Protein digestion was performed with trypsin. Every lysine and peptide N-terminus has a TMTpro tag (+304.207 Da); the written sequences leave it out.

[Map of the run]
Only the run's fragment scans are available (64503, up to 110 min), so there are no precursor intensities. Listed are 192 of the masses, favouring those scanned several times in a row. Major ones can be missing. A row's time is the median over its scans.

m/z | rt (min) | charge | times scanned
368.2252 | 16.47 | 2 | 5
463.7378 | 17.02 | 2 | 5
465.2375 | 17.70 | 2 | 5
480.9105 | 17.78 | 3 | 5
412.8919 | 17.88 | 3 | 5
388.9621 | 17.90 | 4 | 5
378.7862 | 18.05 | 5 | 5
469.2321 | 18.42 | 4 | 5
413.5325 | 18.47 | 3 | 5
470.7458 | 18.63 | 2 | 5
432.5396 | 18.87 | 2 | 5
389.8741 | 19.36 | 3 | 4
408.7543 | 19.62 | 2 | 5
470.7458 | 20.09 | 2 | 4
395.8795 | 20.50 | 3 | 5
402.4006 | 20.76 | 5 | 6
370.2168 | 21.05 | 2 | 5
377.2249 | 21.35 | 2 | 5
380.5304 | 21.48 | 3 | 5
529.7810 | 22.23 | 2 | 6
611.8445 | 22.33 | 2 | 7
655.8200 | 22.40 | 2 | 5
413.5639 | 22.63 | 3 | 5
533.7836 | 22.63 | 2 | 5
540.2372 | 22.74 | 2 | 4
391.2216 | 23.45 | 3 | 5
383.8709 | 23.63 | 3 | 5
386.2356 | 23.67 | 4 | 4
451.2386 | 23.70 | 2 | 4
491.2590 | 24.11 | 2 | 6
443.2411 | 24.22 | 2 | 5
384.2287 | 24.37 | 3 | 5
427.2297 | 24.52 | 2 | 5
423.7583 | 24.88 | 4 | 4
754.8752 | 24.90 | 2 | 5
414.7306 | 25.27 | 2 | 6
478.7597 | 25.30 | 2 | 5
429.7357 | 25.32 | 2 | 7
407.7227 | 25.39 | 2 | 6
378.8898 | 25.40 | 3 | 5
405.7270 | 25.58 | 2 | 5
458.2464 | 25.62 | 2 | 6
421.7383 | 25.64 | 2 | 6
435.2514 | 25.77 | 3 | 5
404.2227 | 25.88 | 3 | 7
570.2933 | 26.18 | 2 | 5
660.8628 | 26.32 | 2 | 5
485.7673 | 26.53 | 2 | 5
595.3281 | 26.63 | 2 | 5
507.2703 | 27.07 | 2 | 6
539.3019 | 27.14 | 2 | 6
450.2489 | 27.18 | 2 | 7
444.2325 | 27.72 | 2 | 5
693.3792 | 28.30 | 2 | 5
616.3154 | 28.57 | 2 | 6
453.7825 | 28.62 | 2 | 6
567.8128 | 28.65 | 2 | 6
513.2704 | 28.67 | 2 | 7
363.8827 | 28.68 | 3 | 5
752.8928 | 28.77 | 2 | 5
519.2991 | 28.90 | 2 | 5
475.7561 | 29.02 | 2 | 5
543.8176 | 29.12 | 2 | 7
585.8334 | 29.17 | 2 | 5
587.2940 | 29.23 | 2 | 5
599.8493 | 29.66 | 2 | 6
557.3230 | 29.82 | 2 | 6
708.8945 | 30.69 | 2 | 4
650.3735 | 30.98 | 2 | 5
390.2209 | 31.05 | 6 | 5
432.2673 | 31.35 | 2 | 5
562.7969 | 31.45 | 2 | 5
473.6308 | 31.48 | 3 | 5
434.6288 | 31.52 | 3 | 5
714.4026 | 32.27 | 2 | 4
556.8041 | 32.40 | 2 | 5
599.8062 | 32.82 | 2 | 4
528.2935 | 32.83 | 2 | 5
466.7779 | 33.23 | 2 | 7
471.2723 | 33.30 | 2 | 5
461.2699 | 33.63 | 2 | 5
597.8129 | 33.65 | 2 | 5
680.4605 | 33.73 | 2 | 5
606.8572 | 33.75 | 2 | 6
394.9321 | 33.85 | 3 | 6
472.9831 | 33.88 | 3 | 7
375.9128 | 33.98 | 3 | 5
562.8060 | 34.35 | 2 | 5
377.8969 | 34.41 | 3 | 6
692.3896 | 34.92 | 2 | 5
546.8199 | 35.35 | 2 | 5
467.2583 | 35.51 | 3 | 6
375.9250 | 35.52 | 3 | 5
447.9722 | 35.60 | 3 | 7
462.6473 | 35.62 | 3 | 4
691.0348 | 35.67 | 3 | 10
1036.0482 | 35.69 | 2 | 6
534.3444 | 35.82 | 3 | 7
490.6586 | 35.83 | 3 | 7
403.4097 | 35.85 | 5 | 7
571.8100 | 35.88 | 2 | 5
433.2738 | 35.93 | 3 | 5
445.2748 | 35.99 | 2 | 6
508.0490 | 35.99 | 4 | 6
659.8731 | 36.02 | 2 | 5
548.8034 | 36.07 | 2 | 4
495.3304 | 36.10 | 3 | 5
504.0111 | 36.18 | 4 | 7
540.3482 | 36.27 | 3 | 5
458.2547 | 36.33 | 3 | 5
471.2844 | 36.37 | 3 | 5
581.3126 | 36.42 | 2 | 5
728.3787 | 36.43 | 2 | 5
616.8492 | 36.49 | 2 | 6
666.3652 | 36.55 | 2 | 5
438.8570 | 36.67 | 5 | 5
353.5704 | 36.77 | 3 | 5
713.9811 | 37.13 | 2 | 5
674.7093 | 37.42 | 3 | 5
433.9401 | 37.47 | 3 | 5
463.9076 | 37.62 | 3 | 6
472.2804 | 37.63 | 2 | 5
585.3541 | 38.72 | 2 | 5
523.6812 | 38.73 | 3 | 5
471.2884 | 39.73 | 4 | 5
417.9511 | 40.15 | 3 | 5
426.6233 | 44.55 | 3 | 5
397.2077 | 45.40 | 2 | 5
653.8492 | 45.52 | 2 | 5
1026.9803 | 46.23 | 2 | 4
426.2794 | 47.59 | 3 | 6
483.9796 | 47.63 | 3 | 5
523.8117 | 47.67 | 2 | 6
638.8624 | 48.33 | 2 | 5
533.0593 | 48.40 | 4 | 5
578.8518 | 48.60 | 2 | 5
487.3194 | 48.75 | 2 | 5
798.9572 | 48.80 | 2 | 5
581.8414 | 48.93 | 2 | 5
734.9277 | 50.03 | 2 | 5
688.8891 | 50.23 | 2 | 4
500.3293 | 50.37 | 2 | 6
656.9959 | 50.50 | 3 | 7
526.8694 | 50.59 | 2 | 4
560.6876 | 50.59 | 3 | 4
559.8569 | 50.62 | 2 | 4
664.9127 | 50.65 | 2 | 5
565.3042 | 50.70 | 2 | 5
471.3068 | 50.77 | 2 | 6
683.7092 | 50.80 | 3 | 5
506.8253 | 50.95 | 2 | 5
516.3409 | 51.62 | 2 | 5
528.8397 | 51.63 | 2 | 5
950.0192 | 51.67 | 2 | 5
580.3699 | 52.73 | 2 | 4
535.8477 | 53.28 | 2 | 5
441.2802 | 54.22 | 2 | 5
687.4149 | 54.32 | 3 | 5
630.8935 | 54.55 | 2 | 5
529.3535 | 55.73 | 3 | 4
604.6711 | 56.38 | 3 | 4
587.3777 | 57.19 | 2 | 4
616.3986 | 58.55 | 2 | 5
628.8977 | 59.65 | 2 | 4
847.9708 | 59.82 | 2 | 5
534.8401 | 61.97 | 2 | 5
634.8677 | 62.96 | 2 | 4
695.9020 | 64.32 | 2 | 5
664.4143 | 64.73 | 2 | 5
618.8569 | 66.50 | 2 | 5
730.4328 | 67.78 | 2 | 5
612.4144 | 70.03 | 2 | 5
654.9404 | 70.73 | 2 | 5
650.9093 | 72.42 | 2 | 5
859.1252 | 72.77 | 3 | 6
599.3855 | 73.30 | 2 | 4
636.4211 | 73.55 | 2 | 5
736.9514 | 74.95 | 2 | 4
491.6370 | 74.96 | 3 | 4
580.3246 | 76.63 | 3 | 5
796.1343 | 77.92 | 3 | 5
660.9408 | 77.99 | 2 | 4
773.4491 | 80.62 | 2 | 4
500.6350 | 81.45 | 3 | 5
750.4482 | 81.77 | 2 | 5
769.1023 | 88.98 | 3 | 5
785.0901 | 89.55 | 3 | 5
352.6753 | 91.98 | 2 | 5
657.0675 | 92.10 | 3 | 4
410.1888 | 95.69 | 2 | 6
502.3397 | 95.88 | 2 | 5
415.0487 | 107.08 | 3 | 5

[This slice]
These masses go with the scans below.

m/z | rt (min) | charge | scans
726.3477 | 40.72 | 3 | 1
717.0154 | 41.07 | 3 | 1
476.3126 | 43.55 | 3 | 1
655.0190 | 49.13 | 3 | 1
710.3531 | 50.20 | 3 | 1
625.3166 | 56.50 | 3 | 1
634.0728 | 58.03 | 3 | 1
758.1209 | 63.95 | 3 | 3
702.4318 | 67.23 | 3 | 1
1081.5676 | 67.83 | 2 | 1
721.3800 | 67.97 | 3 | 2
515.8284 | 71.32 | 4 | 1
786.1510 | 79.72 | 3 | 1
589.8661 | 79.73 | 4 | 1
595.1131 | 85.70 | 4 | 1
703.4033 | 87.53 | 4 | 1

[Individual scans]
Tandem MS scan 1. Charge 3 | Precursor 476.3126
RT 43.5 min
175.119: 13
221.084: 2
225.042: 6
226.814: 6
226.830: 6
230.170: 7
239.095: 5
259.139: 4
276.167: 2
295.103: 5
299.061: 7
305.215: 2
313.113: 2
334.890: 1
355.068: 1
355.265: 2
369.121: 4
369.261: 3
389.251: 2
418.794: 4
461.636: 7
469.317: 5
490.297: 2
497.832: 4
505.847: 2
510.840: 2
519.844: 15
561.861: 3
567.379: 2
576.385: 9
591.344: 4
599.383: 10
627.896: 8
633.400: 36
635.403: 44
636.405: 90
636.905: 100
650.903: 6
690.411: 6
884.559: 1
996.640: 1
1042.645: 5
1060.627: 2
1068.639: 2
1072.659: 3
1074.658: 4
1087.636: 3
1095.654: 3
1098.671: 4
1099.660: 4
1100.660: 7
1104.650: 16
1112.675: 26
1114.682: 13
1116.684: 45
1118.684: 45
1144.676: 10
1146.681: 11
Suggested sequence: KVTTLTR (confidence 90%)
Peak labels:
  175.119 y1
  259.139 y2-17
  276.167 y2
  305.215 intact tag
  369.261 b1^2
  389.251 y3
  418.794 b2^2
  469.317 b3^2
  490.297 y4
  510.840 b4-18^2
  519.844 b4^2
  567.379 b5-18^2
  576.385 b5^2
  591.344 y5
  690.411 y6

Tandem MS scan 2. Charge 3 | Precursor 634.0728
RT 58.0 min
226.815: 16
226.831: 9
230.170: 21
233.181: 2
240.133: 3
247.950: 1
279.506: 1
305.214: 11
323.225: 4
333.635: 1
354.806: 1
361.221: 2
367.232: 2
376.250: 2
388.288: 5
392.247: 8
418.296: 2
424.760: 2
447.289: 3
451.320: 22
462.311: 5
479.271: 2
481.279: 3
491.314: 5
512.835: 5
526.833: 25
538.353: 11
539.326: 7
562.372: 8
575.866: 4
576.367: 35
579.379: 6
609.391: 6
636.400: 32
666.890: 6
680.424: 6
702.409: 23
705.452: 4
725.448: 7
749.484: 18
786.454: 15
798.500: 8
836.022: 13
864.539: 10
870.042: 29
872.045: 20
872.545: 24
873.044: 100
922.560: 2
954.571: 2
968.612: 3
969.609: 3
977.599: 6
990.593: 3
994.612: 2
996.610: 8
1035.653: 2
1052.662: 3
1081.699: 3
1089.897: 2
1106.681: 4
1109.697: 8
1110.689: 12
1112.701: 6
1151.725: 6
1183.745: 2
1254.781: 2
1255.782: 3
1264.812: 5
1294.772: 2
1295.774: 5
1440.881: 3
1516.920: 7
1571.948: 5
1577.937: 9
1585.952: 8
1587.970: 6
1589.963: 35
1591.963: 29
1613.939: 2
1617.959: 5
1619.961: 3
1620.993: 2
Suggested sequence: SVKEVIGQK (confidence 99%)
Peak labels:
  305.214 intact tag
  392.247 b1
  451.320 y1
  462.311 b3^2
  491.314 b2
  526.833 b4^2
  576.367 b5^2
  579.379 y2
  636.400 y3
  705.452 y7^2
  725.448 b8^2
  749.484 y4
  977.599 y6
  1052.662 b4
  1151.725 b5
  1264.812 b6

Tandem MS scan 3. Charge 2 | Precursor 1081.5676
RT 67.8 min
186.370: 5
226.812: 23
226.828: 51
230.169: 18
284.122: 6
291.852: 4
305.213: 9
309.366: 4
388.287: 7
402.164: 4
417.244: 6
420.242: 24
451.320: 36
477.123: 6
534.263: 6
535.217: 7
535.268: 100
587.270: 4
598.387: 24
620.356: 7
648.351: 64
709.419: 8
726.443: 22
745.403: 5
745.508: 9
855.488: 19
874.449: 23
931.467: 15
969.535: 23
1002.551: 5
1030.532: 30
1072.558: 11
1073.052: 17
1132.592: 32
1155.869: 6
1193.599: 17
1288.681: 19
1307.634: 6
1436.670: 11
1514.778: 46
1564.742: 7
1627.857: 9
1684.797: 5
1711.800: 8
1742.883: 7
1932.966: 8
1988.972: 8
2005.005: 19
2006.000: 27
Suggested sequence: DDLPEGVYNEQFK (confidence 99%)
Peak labels:
  284.122 internal-PEG
  305.213 intact tag
  420.242 b1
  451.320 y1
  535.217 internal-YNEQ
  535.268 b2
  598.387 y2
  620.356 a3
  648.351 b3
  709.419 y3-17
  726.443 y3
  745.403 b4
  855.488 y4
  874.449 b5
  931.467 b6
  969.535 y5
  1030.532 b7
  1072.558 p-18^2
  1073.052 p-17^2
  1132.592 y6
  1193.599 b8
  1288.681 y8
  1307.634 b9
  1436.670 b10
  1514.778 y10
  1564.742 b11
  1627.857 y11
  1711.800 b12
  1742.883 y12

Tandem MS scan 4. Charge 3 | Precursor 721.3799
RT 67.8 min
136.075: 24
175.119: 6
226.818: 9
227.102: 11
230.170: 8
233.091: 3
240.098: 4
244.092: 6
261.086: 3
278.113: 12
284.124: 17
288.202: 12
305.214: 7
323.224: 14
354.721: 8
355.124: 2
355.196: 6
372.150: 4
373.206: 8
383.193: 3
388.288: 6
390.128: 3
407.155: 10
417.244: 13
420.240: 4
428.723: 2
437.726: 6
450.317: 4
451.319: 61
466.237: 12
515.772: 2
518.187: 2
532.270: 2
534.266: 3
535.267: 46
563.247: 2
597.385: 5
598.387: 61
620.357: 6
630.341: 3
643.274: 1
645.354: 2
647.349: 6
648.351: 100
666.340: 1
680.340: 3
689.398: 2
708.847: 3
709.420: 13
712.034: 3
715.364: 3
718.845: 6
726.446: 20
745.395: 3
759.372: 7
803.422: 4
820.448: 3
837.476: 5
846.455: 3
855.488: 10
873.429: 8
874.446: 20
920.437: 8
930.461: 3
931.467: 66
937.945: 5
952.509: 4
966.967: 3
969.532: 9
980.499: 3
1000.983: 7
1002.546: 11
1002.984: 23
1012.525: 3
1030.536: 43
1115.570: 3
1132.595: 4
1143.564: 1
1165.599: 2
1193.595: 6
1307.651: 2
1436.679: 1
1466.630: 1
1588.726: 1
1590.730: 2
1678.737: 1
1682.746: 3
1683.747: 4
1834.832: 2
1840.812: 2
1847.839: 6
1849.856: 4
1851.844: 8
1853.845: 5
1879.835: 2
The same neutral mass as scan 3, at another charge and at about the same time. The peaks in common include scan 3's b9, b10, y1, y2, y3, y4, y5 and y6.
Suggested sequence: DDLPEGVYNEQFK (confidence 99%)
Peak labels:
  136.075 Y immonium
  227.102 internal-PE
  244.092 internal-NE
  278.113 internal-YN
  284.124 internal-PEG
  305.214 intact tag
  372.150 internal-NEQ
  383.193 internal-PEGV
  407.155 internal-YNE
  420.240 b1
  451.319 y1
  535.267 b2
  598.387 y2
  620.357 a3
  630.341 b3-18
  648.351 b3
  709.420 y3-17
  726.446 y3
  837.476 y4-18
  846.455 a5
  855.488 y4
  874.446 b5
  931.467 b6
  952.509 y5-17
  969.532 y5
  1002.546 a7
  1012.525 b7-18
  1030.536 b7
  1115.570 y6-17
  1132.595 y6
  1165.599 a8
  1193.595 b8
  1307.651 b9
  1436.679 b10

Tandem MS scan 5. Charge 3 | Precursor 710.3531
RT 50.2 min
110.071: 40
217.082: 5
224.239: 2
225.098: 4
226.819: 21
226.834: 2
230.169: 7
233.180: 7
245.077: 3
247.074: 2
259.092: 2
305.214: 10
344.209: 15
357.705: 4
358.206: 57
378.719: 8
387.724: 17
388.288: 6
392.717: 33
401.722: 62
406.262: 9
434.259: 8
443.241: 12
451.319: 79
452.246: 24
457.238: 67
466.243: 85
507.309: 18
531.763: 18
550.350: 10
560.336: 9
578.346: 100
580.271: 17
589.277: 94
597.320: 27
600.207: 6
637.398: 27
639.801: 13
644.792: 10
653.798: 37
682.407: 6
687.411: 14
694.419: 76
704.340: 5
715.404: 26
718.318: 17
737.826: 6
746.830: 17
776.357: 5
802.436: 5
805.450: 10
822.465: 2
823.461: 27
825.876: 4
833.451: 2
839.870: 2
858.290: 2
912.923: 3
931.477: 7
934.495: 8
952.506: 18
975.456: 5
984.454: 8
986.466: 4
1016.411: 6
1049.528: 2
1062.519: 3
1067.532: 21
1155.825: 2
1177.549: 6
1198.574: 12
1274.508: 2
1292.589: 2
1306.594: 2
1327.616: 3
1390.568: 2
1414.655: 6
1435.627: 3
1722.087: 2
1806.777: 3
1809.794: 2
Suggested sequence: TTAHSEMDEEGWK (confidence 99%)
Peak labels:
  110.071 H immonium
  217.082 internal-SE
  225.098 internal-HS
  245.077 internal-DE
  247.074 internal-MD
  259.092 internal-EE
  305.214 intact tag
  358.206 b4^2
  392.717 b5-18^2
  401.722 b5^2
  406.262 b1
  451.319 y1
  457.238 b6-18^2
  466.243 b6^2
  507.309 b2
  531.763 b7^2
  550.350 a3
  560.336 b3-18
  578.346 b3
  580.271 b8-18^2
  589.277 b8^2
  637.398 y2
  644.792 b9-18^2
  653.798 b9^2
  687.411 a4
  694.419 y3
  715.404 b4
  718.318 b10^2
  737.826 b11-18^2
  746.830 b11^2
  776.357 y10^2
  802.436 b5
  805.450 y4-18
  823.461 y4
  839.870 b12^2
  931.477 b6
  934.495 y5-18
  952.506 y5
  1049.528 y6-18
  1062.519 b7
  1067.532 y6
  1177.549 b8
  1198.574 y7
  1306.594 b9
  1327.616 y8
  1414.655 y9
  1435.627 b10

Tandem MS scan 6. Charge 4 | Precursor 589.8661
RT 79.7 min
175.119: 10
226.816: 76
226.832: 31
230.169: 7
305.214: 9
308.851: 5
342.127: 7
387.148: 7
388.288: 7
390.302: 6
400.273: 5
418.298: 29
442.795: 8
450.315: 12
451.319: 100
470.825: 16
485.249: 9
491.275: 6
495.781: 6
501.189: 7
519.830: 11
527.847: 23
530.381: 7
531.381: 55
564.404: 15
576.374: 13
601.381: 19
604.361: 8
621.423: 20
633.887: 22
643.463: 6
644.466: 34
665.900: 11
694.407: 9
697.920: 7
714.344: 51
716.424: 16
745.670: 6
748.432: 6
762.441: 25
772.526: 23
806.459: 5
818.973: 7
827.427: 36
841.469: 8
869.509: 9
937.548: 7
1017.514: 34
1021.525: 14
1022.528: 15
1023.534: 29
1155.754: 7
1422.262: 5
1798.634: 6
Suggested sequence: KFPGIDQELVGIK (confidence 99%)
Peak labels:
  305.214 intact tag
  442.795 b2^2
  451.319 y1
  519.830 b4^2
  564.404 y2
  576.374 b5^2
  621.423 y3
  633.887 b6^2
  697.920 b7^2
  762.441 b8^2
  818.973 b9^2

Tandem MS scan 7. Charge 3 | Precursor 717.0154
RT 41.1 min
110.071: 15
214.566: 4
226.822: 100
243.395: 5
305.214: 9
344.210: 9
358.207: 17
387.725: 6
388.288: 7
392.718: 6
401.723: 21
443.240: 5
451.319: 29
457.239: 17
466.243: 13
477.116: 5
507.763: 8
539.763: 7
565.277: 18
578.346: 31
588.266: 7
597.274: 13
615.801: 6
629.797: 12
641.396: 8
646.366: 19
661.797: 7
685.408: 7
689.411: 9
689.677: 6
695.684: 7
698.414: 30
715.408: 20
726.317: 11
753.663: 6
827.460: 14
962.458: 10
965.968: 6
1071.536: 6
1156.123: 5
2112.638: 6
Compared with scan 5, this peptide measures about 19.99 Da heavier. Recurring here: that scan's b3, b4, b4^2, b5^2, b6^2 and y1.
Suggested sequence: TTAHSEM[+15.9949]DEEGW[+3.9949]K (confidence 90%)
Peak labels:
  110.071 H immonium
  305.214 intact tag
  358.207 b4^2
  392.718 b5-18^2
  401.723 b5^2
  451.319 y1
  457.239 b6-18^2
  466.243 b6^2
  539.763 b7^2
  578.346 b3
  588.266 b8-18^2
  597.274 b8^2
  641.396 y2
  661.797 b9^2
  695.684 p-64^3
  698.414 y3
  715.408 b4
  726.317 b10^2
  827.460 y4
  1071.536 y6

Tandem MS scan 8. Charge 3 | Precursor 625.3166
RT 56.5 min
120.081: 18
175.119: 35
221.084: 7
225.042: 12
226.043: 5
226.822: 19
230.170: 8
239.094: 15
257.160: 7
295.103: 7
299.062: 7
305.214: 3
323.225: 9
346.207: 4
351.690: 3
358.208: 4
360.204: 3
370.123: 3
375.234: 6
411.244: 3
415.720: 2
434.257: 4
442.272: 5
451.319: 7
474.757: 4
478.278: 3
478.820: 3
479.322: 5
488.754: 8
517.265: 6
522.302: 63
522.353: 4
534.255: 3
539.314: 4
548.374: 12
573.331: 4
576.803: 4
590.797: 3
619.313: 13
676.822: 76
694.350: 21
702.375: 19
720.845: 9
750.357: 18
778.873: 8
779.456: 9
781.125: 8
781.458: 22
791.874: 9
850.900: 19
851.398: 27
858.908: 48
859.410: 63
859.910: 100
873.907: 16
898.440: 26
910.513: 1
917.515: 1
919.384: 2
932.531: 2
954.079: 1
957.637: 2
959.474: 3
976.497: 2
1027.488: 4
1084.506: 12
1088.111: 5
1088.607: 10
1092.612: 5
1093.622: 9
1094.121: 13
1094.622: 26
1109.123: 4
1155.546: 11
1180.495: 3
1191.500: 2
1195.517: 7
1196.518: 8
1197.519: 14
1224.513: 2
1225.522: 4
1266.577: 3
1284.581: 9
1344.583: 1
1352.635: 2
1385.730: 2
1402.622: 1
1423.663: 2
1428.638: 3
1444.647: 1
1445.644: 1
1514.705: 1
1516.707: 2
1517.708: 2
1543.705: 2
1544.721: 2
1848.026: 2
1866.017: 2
Suggested sequence: EREAGEGFGDFTVR (confidence 99%)
Peak labels:
  120.081 F immonium
  175.119 y1
  257.160 y2-17
  305.214 intact tag
  351.690 b3-17^2
  358.208 y3-17
  360.204 b3^2
  375.234 y3
  415.720 b5-17^2
  434.257 b1
  488.754 b6^2
  517.265 b7^2
  522.302 y4
  573.331 b2-17
  590.797 b8^2
  619.313 b9^2
  676.822 b10^2
  694.350 y6
  702.375 b3-17
  720.845 y13^2
  750.357 b11^2
  791.874 b12-18^2
  898.440 y8
  959.474 b6-17
  976.497 b6
  1027.488 y9
  1084.506 y10
  1155.546 y11
  1266.577 y12-18
  1284.581 y12
  1352.635 b10
  1423.663 y13-17

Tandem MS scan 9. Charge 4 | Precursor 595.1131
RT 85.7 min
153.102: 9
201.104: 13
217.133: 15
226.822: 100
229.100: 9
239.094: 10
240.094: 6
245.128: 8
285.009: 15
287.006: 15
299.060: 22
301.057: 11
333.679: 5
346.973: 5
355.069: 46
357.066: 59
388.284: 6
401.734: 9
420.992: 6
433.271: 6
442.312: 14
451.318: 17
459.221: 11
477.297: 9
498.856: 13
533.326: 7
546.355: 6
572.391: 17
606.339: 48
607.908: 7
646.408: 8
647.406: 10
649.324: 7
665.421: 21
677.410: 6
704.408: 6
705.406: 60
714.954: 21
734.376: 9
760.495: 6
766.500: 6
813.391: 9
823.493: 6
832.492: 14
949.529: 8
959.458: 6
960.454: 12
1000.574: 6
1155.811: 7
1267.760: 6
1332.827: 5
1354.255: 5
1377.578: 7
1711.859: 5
Suggested sequence: TAEVPFVDAFIKK (confidence 99%)
Peak labels:
  442.312 y2^2
  451.318 y1
  459.221 internal-PFVD
  477.297 b2
  498.856 y3^2
  572.391 y4^2
  606.339 b3
  607.908 y5^2
  665.421 y6^2
  677.410 a4
  705.406 b4
  714.954 y7^2
  949.529 b6

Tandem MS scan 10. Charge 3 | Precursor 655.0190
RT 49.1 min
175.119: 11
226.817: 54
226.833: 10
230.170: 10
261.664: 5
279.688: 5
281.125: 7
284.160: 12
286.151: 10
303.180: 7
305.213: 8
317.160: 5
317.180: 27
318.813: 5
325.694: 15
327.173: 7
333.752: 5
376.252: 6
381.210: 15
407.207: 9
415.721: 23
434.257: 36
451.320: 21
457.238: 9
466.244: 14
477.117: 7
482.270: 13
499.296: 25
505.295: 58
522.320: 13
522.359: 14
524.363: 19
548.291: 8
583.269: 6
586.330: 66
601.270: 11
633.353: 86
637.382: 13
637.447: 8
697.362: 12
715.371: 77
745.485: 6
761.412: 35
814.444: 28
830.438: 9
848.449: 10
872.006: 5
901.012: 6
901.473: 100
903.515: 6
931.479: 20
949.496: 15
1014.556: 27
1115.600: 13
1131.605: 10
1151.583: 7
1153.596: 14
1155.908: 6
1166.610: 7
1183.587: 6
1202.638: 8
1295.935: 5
Suggested sequence: EAQQSTLSVESPVQR (confidence 99%)
Peak labels:
  175.119 y1
  284.160 internal-SPV
  286.151 y2-17
  303.180 y2
  305.213 intact tag
  434.257 b1
  482.270 y4-17
  499.296 y4
  505.295 b2
  586.330 y5
  633.353 b3
  697.362 y6-18
  715.371 y6
  761.412 b4
  814.444 y7
  830.438 b5-18
  848.449 b5
  901.473 y8
  931.479 b6-18
  949.496 b6
  1014.556 y9
  1115.600 y10
  1131.605 b8-18
  1202.638 y11

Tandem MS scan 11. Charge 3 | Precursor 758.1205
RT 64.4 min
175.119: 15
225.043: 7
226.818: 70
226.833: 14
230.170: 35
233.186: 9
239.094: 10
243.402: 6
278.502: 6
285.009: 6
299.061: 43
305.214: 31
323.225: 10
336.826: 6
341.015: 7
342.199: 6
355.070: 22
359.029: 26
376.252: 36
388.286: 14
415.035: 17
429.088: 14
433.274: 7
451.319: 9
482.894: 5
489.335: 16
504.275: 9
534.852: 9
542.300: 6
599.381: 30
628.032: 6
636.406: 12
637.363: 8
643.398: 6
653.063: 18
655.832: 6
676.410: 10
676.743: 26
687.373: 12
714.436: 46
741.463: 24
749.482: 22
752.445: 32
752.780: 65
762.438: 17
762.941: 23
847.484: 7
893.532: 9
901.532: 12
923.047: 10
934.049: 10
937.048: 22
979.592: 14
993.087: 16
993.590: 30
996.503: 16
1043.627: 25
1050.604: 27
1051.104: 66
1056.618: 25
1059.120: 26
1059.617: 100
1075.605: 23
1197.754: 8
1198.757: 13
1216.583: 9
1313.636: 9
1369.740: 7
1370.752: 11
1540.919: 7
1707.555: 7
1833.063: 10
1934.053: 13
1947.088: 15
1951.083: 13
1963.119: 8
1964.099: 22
Suggested sequence: ALFKEPNDKALN (confidence 90%)
Peak labels:
  305.214 intact tag
  376.252 b1
  489.335 b2
  534.852 b4^2
  599.381 b5^2
  636.406 b3
  749.482 y4
  752.445 p-17^3
  752.780 p-17^3 isotope
  762.438 b8^2
  762.941 b8^2 isotope
  847.484 y5-17
  1075.605 y7
  1197.754 b5

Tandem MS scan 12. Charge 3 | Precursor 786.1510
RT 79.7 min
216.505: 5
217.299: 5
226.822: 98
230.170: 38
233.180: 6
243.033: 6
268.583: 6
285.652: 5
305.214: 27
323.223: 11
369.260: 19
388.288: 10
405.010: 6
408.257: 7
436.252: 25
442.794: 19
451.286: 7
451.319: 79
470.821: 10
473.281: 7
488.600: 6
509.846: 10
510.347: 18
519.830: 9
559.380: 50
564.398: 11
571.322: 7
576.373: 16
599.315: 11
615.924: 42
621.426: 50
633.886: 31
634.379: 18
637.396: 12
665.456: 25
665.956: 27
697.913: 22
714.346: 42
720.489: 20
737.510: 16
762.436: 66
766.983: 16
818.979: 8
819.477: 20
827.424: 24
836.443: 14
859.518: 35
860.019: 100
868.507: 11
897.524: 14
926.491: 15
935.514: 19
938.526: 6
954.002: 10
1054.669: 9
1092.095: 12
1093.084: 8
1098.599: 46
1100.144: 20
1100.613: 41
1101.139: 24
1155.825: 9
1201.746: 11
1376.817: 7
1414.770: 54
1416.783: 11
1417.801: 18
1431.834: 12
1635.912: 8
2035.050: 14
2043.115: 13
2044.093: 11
Same neutral mass as scan 6, at another charge and at about the same time. Shared peaks include that scan's b5^2, b6^2, b7^2, b8^2, b9^2, y1, y2 and y3.
Suggested sequence: KFPGIDQELVGIK (confidence 99%)
Peak labels:
  305.214 intact tag
  369.260 b1^2
  442.794 b2^2
  451.319 y1
  519.830 b4^2
  564.398 y2
  576.373 b5^2
  621.426 y3
  633.886 b6^2
  697.913 b7^2
  720.489 y4
  737.510 b1
  762.436 b8^2
  818.979 b9^2
  868.507 b10^2
  1376.817 b7-18
Likely interfering peptide: MYDIVTEFNGKK, 3+, precursor 786.45. Ions: b2 599.315, b3 714.346, b4 827.424, b5 926.491, y5 1201.746, y7 1431.834

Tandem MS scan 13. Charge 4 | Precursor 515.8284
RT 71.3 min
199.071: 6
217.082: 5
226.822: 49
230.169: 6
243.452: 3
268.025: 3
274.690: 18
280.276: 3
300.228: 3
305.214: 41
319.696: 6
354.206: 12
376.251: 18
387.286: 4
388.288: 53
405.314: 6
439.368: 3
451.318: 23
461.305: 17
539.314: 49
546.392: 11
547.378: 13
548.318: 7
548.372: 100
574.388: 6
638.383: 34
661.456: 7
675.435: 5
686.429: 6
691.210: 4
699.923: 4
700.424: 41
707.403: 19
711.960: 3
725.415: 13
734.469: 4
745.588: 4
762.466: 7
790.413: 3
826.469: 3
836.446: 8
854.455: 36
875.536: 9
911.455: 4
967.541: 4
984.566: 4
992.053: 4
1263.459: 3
Suggested sequence: AYVSELKLPK (confidence 99%)
Peak labels:
  199.071 internal-SE-18
  217.082 internal-SE
  274.690 y2^2
  305.214 intact tag
  376.251 b1
  451.318 y1
  539.314 b2
  546.392 internal-LK
  547.378 y4^2
  548.372 y2
  638.383 b3
  661.456 y3
  675.435 internal-ELK
  700.424 b7^2
  707.403 b4-18
  711.960 y7^2
  725.415 b4
  762.466 internal-SELK
  836.446 b5-18
  854.455 b5
  967.541 b6

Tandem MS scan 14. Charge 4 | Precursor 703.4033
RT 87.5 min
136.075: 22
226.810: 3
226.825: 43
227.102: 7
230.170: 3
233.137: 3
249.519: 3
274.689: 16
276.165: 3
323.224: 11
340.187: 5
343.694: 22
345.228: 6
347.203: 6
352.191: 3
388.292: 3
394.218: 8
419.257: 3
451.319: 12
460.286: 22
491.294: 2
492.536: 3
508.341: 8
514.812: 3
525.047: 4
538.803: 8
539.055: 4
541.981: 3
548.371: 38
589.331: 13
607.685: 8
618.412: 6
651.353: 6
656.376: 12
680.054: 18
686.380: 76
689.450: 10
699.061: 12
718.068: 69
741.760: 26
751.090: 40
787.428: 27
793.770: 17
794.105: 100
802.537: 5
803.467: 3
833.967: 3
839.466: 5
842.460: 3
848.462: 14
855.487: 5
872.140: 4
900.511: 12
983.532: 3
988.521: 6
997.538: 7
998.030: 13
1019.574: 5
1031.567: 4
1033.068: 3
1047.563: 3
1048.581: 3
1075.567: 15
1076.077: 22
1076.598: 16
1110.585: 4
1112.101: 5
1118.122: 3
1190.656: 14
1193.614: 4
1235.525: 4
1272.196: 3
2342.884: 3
Suggested sequence: TLVAILENYQREDGSVGIPK (confidence 90%)
Peak labels:
  136.075 Y immonium
  274.689 y2^2
  451.319 y1
  548.371 y2
  618.412 b3
  689.450 b4
  802.537 b5
  803.467 b11^2
  988.521 b15-18^2
  1075.567 b17^2
  1076.077 b17^2 isotope

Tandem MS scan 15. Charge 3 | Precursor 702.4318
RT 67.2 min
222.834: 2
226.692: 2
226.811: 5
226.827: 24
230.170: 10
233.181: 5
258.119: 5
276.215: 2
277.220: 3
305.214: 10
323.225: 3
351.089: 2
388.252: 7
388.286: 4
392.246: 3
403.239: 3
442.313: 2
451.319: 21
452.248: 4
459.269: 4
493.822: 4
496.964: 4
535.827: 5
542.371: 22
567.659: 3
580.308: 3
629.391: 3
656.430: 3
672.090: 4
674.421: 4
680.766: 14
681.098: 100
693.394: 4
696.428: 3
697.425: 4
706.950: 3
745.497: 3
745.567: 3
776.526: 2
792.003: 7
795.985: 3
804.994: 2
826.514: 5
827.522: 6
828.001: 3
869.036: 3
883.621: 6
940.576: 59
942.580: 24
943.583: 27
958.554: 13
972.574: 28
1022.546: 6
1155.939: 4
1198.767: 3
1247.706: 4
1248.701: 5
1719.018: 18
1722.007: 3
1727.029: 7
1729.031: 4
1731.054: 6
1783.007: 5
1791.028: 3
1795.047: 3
Suggested sequence: M[+15.9949]AGLTLDSLKK (confidence 99%)
Peak labels:
  305.214 intact tag
  442.313 y2^2
  451.319 y1
  452.248 b1
  542.371 y4^2
  580.308 b3
  629.391 b4-64
  656.430 y6^2
  681.098 p-64^3
  693.394 b4
  696.428 p-18^3
  706.950 y7^2
  792.003 y9^2
  827.522 y10^2
  883.621 y2
  958.554 b7-64
  1022.546 b7
  1198.767 y5

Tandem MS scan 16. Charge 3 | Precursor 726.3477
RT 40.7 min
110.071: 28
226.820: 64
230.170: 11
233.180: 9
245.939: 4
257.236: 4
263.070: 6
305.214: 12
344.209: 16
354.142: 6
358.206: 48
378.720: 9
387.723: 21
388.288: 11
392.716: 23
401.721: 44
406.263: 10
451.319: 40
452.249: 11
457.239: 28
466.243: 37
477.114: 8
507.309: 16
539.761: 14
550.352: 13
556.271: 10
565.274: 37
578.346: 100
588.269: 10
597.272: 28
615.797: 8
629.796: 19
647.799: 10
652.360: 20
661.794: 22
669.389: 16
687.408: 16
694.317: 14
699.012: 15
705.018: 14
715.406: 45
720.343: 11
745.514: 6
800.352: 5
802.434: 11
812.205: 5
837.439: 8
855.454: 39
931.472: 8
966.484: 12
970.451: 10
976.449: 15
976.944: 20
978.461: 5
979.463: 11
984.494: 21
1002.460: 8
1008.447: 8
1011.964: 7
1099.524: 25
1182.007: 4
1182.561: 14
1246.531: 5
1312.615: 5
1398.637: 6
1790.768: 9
Against scan 7, this peptide measures about 28.00 Da heavier. Recurring here: scan 7's b4, b4^2, b5^2, b6^2, b7^2, b8^2, b9^2 and y1. Shifted by that mass: scan 7's y2 to 669.389, y4 to 855.454, y6 to 1099.524.
Suggested sequence: TTAHSEM[+15.9949]DEEGW[+31.9898]K (confidence 90%)
Peak labels:
  110.071 H immonium
  263.070 internal-M[+15.9949]D
  305.214 intact tag
  354.142 internal-HSE
  358.206 b4^2
  392.716 b5-18^2
  401.721 b5^2
  406.263 b1
  451.319 y1
  457.239 b6-18^2
  466.243 b6^2
  507.309 b2
  539.761 b7^2
  550.352 a3
  578.346 b3
  588.269 b8-18^2
  597.272 b8^2
  652.360 y2-17
  661.794 b9^2
  669.389 y2
  687.408 a4
  705.018 p-64^3
  715.406 b4
  720.343 p-18^3
  800.352 y10^2
  802.434 b5
  837.439 y4-18
  855.454 y4
  931.472 b6
  966.484 y5-18
  984.494 y5
  1099.524 y6
  1182.561 y7-64
  1398.637 y9-64

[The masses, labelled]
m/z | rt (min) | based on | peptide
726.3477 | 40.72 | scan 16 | TTAHSEM[+15.9949]DEEGW[+31.9898]K
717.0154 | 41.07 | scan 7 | TTAHSEM[+15.9949]DEEGW[+3.9949]K
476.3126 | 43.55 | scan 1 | KVTTLTR
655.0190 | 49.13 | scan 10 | EAQQSTLSVESPVQR
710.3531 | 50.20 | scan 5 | TTAHSEMDEEGWK
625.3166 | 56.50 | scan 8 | EREAGEGFGDFTVR
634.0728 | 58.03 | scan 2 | SVKEVIGQK
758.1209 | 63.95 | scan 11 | ALFKEPNDKALN
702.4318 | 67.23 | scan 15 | M[+15.9949]AGLTLDSLKK
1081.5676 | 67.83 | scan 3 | DDLPEGVYNEQFK
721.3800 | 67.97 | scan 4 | DDLPEGVYNEQFK
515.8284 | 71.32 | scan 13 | AYVSELKLPK
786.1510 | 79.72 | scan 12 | KFPGIDQELVGIK
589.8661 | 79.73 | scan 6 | KFPGIDQELVGIK
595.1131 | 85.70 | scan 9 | TAEVPFVDAFIKK
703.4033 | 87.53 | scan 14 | TLVAILENYQREDGSVGIPK